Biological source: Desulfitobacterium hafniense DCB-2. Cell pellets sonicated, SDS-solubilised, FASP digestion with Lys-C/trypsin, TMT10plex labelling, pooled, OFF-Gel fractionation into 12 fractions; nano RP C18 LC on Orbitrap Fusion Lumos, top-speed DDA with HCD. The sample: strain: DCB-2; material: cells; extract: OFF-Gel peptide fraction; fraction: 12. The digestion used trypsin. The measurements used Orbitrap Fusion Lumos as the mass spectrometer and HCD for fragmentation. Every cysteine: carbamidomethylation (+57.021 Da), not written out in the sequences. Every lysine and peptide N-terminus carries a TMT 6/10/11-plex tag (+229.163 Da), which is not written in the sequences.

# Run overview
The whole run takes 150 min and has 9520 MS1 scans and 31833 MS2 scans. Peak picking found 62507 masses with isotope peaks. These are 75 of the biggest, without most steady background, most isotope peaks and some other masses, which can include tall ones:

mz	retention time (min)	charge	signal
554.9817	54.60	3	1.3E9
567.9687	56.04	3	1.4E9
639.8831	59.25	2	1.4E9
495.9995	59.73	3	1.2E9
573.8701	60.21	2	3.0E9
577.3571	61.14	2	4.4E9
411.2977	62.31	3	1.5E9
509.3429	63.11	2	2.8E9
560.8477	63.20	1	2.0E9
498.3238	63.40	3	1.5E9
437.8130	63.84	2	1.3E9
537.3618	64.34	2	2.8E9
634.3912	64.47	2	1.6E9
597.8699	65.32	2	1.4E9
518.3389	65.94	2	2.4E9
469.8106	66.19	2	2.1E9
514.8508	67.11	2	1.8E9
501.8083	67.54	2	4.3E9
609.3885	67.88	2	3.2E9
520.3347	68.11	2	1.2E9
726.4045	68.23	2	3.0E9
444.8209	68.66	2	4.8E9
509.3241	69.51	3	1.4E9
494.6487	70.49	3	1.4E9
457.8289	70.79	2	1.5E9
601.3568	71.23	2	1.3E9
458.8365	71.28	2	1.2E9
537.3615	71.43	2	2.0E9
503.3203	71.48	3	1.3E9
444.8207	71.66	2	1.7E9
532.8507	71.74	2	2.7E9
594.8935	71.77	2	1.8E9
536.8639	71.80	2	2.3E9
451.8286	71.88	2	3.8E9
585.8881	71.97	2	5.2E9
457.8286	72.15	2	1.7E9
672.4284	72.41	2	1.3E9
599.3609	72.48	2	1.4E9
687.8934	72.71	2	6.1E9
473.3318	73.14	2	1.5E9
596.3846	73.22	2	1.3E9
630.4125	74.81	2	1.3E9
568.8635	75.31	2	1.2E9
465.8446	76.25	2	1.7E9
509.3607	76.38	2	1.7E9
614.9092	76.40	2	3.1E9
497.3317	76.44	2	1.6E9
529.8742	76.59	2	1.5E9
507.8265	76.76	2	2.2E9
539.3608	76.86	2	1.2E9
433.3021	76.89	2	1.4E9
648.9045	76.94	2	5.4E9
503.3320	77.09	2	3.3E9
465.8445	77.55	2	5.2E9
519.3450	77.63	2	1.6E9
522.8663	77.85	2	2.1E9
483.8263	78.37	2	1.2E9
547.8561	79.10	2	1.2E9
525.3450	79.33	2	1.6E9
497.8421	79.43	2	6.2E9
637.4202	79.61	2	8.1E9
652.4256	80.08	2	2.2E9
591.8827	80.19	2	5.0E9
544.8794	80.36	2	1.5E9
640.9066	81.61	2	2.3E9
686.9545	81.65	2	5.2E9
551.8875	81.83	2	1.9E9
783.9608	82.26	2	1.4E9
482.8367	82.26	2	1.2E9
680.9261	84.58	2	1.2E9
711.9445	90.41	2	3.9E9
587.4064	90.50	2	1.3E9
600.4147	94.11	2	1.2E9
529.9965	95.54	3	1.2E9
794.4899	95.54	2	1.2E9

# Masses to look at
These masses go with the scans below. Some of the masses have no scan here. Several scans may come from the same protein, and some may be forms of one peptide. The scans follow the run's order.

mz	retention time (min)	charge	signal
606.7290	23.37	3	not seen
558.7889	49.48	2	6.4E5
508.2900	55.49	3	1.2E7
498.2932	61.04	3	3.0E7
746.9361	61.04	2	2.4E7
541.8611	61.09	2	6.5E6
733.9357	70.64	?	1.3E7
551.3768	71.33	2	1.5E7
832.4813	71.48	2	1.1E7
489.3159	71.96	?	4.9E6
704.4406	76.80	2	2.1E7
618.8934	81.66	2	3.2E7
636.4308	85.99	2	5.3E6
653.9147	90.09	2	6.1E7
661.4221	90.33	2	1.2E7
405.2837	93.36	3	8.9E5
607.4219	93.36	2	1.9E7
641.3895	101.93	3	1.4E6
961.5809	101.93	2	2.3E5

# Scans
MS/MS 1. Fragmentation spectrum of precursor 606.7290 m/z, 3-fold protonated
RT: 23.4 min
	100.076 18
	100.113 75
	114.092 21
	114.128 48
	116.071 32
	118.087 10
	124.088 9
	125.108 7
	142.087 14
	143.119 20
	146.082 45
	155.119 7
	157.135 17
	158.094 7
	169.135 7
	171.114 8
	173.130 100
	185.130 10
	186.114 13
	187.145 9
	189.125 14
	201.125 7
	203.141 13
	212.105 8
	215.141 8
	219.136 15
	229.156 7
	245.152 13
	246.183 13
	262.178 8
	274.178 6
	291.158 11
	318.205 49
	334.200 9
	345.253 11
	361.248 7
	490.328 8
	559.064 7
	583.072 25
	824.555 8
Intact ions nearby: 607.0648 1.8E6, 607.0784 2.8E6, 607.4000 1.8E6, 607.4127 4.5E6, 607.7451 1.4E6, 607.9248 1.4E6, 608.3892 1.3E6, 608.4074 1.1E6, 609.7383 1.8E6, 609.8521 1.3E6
Assignment: unknown

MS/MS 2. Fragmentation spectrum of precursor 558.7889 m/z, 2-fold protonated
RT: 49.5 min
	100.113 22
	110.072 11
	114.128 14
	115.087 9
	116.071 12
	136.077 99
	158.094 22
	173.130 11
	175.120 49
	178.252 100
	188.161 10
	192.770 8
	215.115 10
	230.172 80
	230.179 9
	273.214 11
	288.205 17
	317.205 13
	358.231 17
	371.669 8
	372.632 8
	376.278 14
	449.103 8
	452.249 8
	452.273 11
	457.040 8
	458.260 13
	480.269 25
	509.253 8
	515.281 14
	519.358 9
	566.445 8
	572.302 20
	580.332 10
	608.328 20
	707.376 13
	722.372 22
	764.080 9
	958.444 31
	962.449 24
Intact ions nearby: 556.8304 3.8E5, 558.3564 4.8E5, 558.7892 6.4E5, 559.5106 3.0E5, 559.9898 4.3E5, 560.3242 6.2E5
Assignment: SYQNYGR (prob. 65%) / none of these (prob. 35%)
Interpreted peaks:
m/z 175.120: y1
m/z 509.253: y4
m/z 317.205: b1
m/z 480.269: b2
m/z 608.328: b3
m/z 722.372: b4
m/z 158.094: y1-NH3
m/z 215.115: y2-NH3
m/z 452.273: a2
m/z 580.332: a3
m/z 136.077: imm(Y)
m/z 230.172: tag ion

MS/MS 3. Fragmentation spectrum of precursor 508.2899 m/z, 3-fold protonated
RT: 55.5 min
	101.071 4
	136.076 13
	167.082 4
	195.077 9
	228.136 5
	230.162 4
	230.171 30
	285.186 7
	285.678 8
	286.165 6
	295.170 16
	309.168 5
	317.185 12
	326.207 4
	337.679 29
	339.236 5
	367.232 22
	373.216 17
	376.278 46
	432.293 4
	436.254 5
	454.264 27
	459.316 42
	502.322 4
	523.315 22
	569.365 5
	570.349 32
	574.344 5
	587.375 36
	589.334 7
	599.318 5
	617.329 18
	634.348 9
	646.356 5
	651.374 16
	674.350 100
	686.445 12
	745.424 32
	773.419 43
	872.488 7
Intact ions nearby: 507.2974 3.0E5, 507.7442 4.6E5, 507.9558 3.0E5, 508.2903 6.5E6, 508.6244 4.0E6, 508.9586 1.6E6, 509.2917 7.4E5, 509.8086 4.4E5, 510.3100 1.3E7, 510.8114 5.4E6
Assignment: HSYGVVQM(ox)K (prob. 99%)
Interpreted peaks:
m/z 376.278: y1
m/z 523.315: y2
m/z 651.374: y3
m/z 367.232: b1
m/z 454.264: b2
m/z 617.329: b3
m/z 309.168: b3++
m/z 674.350: b4
m/z 337.679: b4++
m/z 773.419: b5
m/z 872.488: b6
m/z 459.316: y2-CH4SO
m/z 587.375: y3-CH4SO
m/z 634.348: y3-NH3
m/z 686.445: y4-CH4SO
m/z 436.254: b2-H2O
m/z 599.318: b3-H2O
m/z 339.236: a1
m/z 589.334: a3
m/z 646.356: a4
m/z 745.424: a5
m/z 228.136: int(VQ)
m/z 101.071: imm(Q)
m/z 136.076: imm(Y)
m/z 230.171: tag ion

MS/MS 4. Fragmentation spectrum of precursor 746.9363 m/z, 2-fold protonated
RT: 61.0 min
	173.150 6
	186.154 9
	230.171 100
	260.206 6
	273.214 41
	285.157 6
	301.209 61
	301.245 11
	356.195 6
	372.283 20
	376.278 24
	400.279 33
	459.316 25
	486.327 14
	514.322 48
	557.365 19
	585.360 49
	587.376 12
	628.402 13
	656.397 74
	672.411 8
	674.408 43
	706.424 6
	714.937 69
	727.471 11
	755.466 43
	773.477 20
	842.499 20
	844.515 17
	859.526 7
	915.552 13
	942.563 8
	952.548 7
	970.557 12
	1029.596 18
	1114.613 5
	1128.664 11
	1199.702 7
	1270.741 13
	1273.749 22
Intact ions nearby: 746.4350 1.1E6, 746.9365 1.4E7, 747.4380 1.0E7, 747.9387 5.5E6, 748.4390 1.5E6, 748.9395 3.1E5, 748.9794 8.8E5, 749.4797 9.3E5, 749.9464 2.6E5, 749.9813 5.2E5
Assignment: AVNAAVSQM(ox)K (prob. 99%)
Interpreted peaks:
m/z 376.278: y1
m/z 301.209: b1
m/z 400.279: b2
m/z 514.322: b3
m/z 585.360: b4
m/z 656.397: b5
m/z 755.466: b6
m/z 842.499: b7
m/z 970.557: b8
m/z 459.316: y2-CH4SO
m/z 587.376: y3-CH4SO
m/z 674.408: y4-CH4SO
m/z 773.477: y5-CH4SO
m/z 844.515: y6-CH4SO
m/z 915.552: y7-CH4SO
m/z 1029.596: y8-CH4SO
m/z 1128.664: y9-CH4SO
m/z 952.548: b8-H2O
m/z 273.214: a1
m/z 372.283: a2
m/z 486.327: a3
m/z 557.365: a4
m/z 628.402: a5
m/z 727.471: a6
m/z 942.563: a8
m/z 714.937: precursor-CH4SO++
m/z 285.157: int(VNA)
m/z 356.195: int(VNAA)
m/z 230.171: tag ion

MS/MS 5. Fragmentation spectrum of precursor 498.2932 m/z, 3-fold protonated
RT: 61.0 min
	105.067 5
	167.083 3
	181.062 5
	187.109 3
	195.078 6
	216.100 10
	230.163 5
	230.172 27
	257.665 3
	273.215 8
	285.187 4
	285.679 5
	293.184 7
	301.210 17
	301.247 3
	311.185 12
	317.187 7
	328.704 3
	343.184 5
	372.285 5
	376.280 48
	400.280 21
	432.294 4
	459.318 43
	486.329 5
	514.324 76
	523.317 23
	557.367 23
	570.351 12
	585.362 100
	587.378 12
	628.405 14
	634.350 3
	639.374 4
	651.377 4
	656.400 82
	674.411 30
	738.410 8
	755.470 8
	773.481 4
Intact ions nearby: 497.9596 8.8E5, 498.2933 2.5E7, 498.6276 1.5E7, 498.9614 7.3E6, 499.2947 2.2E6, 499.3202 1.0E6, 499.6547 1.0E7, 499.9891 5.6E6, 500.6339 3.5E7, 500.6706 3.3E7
Same neutral mass as scan 4, at another charge and at about the same time. Shared peaks include that scan's b1, b2, b3, b4, b5, b6 and y1.
Assignment: AVNAAVSQM(ox)K (prob. 99%)
Interpreted peaks:
m/z 376.280: y1
m/z 523.317: y2
m/z 651.377: y3
m/z 738.410: y4
m/z 301.210: b1
m/z 400.280: b2
m/z 514.324: b3
m/z 585.362: b4
m/z 656.400: b5
m/z 755.470: b6
m/z 459.318: y2-CH4SO
m/z 587.378: y3-CH4SO
m/z 634.350: y3-NH3
m/z 674.411: y4-CH4SO
m/z 773.481: y5-CH4SO
m/z 639.374: b5-NH3
m/z 273.215: a1
m/z 372.285: a2
m/z 486.329: a3
m/z 557.367: a4
m/z 628.405: a5
m/z 187.109: int(VS)
m/z 216.100: int(SQ)
m/z 230.172: tag ion

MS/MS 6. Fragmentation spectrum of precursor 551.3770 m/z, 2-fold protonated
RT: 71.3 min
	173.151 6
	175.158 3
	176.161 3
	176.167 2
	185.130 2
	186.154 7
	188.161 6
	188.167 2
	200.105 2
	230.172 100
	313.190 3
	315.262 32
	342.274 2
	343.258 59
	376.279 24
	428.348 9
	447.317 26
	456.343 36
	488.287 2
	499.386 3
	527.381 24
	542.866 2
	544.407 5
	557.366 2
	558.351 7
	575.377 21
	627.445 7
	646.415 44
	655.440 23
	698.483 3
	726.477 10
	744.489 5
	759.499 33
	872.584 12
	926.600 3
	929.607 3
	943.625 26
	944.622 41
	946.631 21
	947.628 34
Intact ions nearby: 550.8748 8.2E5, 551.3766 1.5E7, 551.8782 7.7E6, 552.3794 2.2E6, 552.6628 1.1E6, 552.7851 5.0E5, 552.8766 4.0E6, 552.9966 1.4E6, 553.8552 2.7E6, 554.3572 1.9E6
Assignment: LLAAGAK (prob. 65%) / ILAAGAK (prob. 35%)
These differ only by I and L, which have the same mass.
Interpreted peaks (first sequence):
m/z 376.279: y1
m/z 447.317: y2
m/z 575.377: y4
m/z 646.415: y5
m/z 759.499: y6
m/z 343.258: b1
m/z 456.343: b2
m/z 527.381: b3
m/z 655.440: b5
m/z 726.477: b6
m/z 557.366: y4-H2O
m/z 558.351: y4-NH3
m/z 315.262: a1
m/z 428.348: a2
m/z 499.386: a3
m/z 627.445: a5
m/z 698.483: a6
m/z 542.866: precursor-NH3++
m/z 185.130: int(LA)
m/z 200.105: int(AAG)
m/z 313.190: int(LAAG)
m/z 230.172: tag ion

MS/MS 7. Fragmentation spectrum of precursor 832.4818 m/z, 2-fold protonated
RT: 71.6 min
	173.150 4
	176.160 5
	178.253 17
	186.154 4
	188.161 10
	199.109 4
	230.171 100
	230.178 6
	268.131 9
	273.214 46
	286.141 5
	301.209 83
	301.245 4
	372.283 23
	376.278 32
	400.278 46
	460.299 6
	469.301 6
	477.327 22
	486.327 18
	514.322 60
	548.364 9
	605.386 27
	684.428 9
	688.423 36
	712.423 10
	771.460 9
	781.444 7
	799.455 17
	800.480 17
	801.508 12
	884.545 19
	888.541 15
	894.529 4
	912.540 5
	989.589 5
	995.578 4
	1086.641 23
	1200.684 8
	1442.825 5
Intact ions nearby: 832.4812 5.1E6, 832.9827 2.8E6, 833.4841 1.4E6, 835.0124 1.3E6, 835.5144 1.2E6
Assignment: AVNPTSIM(ox)GATK (prob. 99%)
Interpreted peaks:
m/z 376.278: y1
m/z 477.327: y2
m/z 548.364: y3
m/z 605.386: y4
m/z 301.209: b1
m/z 400.278: b2
m/z 514.322: b3
m/z 712.423: b5
m/z 799.455: b6
m/z 912.540: b7
m/z 460.299: y2-NH3
m/z 688.423: y5-CH4SO
m/z 801.508: y6-CH4SO
m/z 888.541: y7-CH4SO
m/z 989.589: y8-CH4SO
m/z 1086.641: y9-CH4SO
m/z 1200.684: y10-CH4SO
m/z 781.444: b6-H2O
m/z 894.529: b7-H2O
m/z 995.578: b8-CH4SO
m/z 273.214: a1
m/z 372.283: a2
m/z 486.327: a3
m/z 684.428: a5
m/z 771.460: a6
m/z 884.545: a7
m/z 800.480: precursor-CH4SO++
m/z 199.109: int(PT)
m/z 268.131: int(PTS-H2O)
m/z 286.141: int(PTS)
m/z 230.171: tag ion

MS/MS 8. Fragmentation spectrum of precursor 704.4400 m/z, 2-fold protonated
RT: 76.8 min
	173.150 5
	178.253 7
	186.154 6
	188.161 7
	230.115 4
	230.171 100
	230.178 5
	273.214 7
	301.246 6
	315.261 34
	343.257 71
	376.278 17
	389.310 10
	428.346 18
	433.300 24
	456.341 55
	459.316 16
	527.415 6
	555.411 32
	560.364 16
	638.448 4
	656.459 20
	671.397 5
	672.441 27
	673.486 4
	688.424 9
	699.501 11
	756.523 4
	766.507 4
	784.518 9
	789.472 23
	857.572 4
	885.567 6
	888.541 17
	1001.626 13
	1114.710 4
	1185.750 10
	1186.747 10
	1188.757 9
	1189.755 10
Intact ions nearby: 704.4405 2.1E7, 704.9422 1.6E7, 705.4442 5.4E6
Assignment: LIVTQTM(ox)K (prob. 99%)
Interpreted peaks:
m/z 376.278: y1
m/z 343.257: b1
m/z 456.341: b2
m/z 555.411: b3
m/z 656.459: b4
m/z 784.518: b5
m/z 885.567: b6
m/z 459.316: y2-CH4SO
m/z 560.364: y3-CH4SO
m/z 688.424: y4-CH4SO
m/z 789.472: y5-CH4SO
m/z 888.541: y6-CH4SO
m/z 1001.626: y7-CH4SO
m/z 638.448: b4-H2O
m/z 766.507: b5-H2O
m/z 315.261: a1
m/z 428.346: a2
m/z 527.415: a3
m/z 756.523: a5
m/z 857.572: a6
m/z 672.441: precursor-CH4SO++
m/z 230.115: int(TQ)
m/z 230.171: tag ion

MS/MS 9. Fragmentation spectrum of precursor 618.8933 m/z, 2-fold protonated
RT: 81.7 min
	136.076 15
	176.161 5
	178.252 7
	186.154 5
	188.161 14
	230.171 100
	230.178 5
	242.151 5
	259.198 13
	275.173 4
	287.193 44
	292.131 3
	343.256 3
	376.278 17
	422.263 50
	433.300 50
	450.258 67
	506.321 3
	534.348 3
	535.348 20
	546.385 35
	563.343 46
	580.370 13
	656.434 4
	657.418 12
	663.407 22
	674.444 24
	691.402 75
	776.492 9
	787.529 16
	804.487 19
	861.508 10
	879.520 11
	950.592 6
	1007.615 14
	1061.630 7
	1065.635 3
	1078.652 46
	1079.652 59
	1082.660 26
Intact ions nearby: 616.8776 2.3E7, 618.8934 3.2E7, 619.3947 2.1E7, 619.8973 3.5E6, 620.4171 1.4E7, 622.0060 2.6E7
Assignment: GYLQLGK (prob. 99%)
Interpreted peaks:
m/z 376.278: y1
m/z 433.300: y2
m/z 546.385: y3
m/z 674.444: y4
m/z 787.529: y5
m/z 950.592: y6
m/z 287.193: b1
m/z 450.258: b2
m/z 563.343: b3
m/z 691.402: b4
m/z 804.487: b5
m/z 861.508: b6
m/z 656.434: y4-H2O
m/z 657.418: y4-NH3
m/z 259.198: a1
m/z 422.263: a2
m/z 535.348: a3
m/z 663.407: a4
m/z 776.492: a5
m/z 242.151: int(LQ)
m/z 136.076: imm(Y)
m/z 230.171: tag ion

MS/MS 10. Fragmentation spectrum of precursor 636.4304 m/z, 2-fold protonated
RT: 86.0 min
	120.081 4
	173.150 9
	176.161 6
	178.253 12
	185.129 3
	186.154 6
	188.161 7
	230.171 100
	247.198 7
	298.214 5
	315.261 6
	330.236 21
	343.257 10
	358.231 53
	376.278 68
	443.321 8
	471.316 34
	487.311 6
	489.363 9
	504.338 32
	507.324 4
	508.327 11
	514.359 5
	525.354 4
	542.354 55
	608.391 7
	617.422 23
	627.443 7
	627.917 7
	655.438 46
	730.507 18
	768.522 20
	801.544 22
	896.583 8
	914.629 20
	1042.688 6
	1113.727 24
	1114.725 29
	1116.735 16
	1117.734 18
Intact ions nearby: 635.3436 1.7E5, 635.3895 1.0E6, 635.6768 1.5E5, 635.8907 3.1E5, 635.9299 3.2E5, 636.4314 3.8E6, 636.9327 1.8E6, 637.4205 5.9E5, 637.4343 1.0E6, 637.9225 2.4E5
Assignment: QLALIQK (prob. 99%)
Interpreted peaks:
m/z 376.278: y1
m/z 504.338: y2
m/z 617.422: y3
m/z 730.507: y4
m/z 801.544: y5
m/z 914.629: y6
m/z 358.231: b1
m/z 471.316: b2
m/z 542.354: b3
m/z 655.438: b4
m/z 768.522: b5
m/z 896.583: b6
m/z 487.311: y2-NH3
m/z 330.236: a1
m/z 443.321: a2
m/z 514.359: a3
m/z 627.443: a4
m/z 627.917: precursor-NH3++
m/z 185.129: int(LA)
m/z 298.214: int(LAL)
m/z 230.171: tag ion

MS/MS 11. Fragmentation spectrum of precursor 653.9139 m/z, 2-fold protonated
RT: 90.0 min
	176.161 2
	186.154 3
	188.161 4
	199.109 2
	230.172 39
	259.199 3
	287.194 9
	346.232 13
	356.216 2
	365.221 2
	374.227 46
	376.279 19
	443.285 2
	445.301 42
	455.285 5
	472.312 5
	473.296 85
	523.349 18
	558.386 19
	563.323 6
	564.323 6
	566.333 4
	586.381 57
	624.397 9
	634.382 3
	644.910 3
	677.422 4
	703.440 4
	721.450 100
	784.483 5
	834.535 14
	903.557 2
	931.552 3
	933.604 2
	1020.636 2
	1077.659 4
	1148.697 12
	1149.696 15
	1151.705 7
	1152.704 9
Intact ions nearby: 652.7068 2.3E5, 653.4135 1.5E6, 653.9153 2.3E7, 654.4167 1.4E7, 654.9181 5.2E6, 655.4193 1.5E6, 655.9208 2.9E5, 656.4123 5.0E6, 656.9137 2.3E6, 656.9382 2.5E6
Assignment: GSVIPTFK (prob. 99%)
Interpreted peaks:
m/z 376.279: y1
m/z 523.349: y2
m/z 624.397: y3
m/z 721.450: y4
m/z 834.535: y5
m/z 933.604: y6
m/z 1020.636: y7
m/z 287.194: b1
m/z 374.227: b2
m/z 473.296: b3
m/z 586.381: b4
m/z 784.483: b6
m/z 931.552: b7
m/z 703.440: y4-H2O
m/z 356.216: b2-H2O
m/z 455.285: b3-H2O
m/z 259.199: a1
m/z 346.232: a2
m/z 445.301: a3
m/z 558.386: a4
m/z 903.557: a7
m/z 644.910: precursor-H2O++
m/z 199.109: int(PT)
m/z 230.172: tag ion

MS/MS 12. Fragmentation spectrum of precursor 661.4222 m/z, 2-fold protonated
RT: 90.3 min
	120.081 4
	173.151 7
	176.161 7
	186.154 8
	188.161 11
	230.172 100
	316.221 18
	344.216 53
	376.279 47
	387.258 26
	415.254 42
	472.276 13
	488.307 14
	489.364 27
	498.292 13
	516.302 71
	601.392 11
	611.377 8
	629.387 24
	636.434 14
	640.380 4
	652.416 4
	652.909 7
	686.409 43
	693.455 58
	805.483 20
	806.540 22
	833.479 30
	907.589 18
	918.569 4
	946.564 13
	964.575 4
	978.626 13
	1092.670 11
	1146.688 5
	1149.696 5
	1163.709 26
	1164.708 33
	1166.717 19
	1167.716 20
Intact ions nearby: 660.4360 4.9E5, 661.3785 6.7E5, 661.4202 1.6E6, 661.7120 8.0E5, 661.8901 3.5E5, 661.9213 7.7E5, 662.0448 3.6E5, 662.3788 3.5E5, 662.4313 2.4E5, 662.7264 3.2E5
Assignment: NATIGFLK (prob. 99%)
Interpreted peaks:
m/z 376.279: y1
m/z 489.364: y2
m/z 636.434: y3
m/z 693.455: y4
m/z 806.540: y5
m/z 907.589: y6
m/z 978.626: y7
m/z 344.216: b1
m/z 415.254: b2
m/z 516.302: b3
m/z 629.387: b4
m/z 686.409: b5
m/z 833.479: b6
m/z 946.564: b7
m/z 498.292: b3-H2O
m/z 611.377: b4-H2O
m/z 316.221: a1
m/z 387.258: a2
m/z 488.307: a3
m/z 601.392: a4
m/z 805.483: a6
m/z 918.569: a7
m/z 652.416: precursor-H2O++
m/z 652.909: precursor-NH3++
m/z 120.081: imm(F)
m/z 230.172: tag ion

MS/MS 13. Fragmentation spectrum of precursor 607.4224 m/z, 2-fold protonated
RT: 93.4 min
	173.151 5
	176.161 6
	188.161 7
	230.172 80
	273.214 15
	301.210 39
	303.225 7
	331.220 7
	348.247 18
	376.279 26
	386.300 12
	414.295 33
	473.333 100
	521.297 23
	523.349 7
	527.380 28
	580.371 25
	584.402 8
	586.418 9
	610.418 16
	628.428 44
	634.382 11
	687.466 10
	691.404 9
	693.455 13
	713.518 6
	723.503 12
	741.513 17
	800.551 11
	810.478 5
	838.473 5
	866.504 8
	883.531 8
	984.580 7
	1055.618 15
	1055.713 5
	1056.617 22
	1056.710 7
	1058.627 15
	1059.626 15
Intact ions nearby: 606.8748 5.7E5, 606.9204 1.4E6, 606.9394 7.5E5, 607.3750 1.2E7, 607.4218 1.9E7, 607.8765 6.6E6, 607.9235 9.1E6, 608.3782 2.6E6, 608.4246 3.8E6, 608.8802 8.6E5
Assignment: AILTIPK (prob. 99%)
Interpreted peaks:
m/z 376.279: y1
m/z 473.333: y2
m/z 586.418: y3
m/z 687.466: y4
m/z 800.551: y5
m/z 301.210: b1
m/z 414.295: b2
m/z 527.380: b3
m/z 628.428: b4
m/z 741.513: b5
m/z 610.418: b4-H2O
m/z 723.503: b5-H2O
m/z 273.214: a1
m/z 386.300: a2
m/z 713.518: a5
m/z 230.172: tag ion

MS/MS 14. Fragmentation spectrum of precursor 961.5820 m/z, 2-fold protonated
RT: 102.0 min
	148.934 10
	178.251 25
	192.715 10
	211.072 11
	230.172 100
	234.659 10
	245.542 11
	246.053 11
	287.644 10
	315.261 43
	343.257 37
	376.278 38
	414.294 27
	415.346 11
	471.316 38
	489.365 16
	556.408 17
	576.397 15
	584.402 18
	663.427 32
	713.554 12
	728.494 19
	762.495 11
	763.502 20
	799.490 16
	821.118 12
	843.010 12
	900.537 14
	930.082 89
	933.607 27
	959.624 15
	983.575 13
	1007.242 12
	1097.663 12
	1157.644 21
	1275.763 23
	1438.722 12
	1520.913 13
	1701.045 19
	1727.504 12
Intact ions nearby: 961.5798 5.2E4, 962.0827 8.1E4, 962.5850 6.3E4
Assignment: IAGITNTM(ox)LVSSLK (prob. 99%)
Interpreted peaks:
m/z 376.278: y1
m/z 489.365: y2
m/z 576.397: y3
m/z 663.427: y4
m/z 762.495: y5
m/z 343.257: b1
m/z 414.294: b2
m/z 471.316: b3
m/z 584.402: b4
m/z 799.490: b6
m/z 900.537: b7
m/z 983.575: b8-CH4SO
m/z 315.261: a1
m/z 556.408: a4
m/z 230.172: tag ion

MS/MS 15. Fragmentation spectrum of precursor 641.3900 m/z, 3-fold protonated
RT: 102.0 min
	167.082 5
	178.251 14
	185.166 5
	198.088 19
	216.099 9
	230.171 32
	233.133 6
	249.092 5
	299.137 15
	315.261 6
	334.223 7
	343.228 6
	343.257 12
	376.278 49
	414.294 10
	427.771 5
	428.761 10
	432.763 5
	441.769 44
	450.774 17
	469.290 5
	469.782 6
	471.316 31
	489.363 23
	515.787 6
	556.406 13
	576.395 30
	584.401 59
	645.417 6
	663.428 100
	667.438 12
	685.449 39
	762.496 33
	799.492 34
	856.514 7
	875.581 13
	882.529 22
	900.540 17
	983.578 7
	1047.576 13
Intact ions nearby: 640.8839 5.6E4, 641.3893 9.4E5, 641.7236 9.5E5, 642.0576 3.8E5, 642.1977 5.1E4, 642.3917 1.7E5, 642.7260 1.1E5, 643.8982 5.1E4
The same neutral mass as scan 14, at another charge and at about the same time. The peaks in common include that scan's b4, b6, b7, y1, y2, y3, y4 and y5.
Assignment: IAGITNTM(ox)LVSSLK (prob. 99%)
Interpreted peaks:
m/z 376.278: y1
m/z 489.363: y2
m/z 576.395: y3
m/z 663.428: y4
m/z 762.496: y5
m/z 875.581: y6
m/z 343.257: b1
m/z 414.294: b2
m/z 471.316: b3
m/z 584.401: b4
m/z 685.449: b5
m/z 799.492: b6
m/z 900.540: b7
m/z 1047.576: b8
m/z 645.417: y4-H2O
m/z 667.438: b5-H2O
m/z 882.529: b7-H2O
m/z 983.578: b8-CH4SO
m/z 315.261: a1
m/z 556.406: a4
m/z 198.088: int(TN-H2O)
m/z 216.099: int(TN)
m/z 249.092: int(TM(ox))
m/z 230.171: tag ion

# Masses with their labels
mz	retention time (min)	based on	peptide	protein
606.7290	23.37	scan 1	unknown	-
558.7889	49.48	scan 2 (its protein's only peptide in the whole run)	SYQNYGR (uncertain)	Putative GTP-binding protein (B8FYY1), if the peptide is right (rests on one peptide)
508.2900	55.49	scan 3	HSYGVVQM(ox)K	Transcriptional regulator, AbrB family (B8G0X0)
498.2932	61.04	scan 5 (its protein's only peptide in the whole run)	AVNAAVSQM(ox)K	Methyl-accepting chemotaxis sensory transducer (B8FS10) (rests on one peptide)
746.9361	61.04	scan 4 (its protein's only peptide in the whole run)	AVNAAVSQM(ox)K	Methyl-accepting chemotaxis sensory transducer (B8FS10) (rests on one peptide)
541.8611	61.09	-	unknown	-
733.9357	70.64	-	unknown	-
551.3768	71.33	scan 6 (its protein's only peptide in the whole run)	LLAAGAK (I or L uncertain)	clpP1 (rests on one peptide)
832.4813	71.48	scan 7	AVNPTSIM(ox)GATK	Polysaccharide biosynthesis protein CapD (B8FWK8)
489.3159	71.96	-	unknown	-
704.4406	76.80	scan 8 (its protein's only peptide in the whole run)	LIVTQTM(ox)K	LGB of Bos taurus, a contaminant (rests on one peptide)
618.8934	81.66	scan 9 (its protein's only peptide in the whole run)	GYLQLGK	Signal transduction histidine kinase regulating citrate/malate metabolism (B8FUS0) (rests on one peptide)
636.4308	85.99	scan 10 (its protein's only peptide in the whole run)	QLALIQK	Secretion protein HlyD family protein (B8FS13) (rests on one peptide)
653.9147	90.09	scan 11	GSVIPTFK	Polysaccharide biosynthesis protein CapD (B8FWK8)
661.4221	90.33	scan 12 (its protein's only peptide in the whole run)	NATIGFLK	Sporulation integral membrane protein YtvI (B8FYM4) (rests on one peptide)
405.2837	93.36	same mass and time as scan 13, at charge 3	AILTIPK	Transcriptional regulator, AbrB family (B8G0X0)
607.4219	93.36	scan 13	AILTIPK	Transcriptional regulator, AbrB family (B8G0X0)
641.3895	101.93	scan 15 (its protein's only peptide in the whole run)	IAGITNTM(ox)LVSSLK	Transcriptional regulator, HxlR family (B8FXX8) (rests on one peptide)
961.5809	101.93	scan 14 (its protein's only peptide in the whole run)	IAGITNTM(ox)LVSSLK	Transcriptional regulator, HxlR family (B8FXX8) (rests on one peptide)

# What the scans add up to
- Scans 3 and 13: 2 peptides of Transcriptional regulator, AbrB family (Dhaf_0322, B8G0X0). These scans cover residues 8-16 and 19-25 of its 103 residues.
- Scans 7 and 11: 2 peptides of Polysaccharide biosynthesis protein CapD (Dhaf_4505, B8FWK8). These scans cover residues 403-414 and 445-452 of its 610 residues.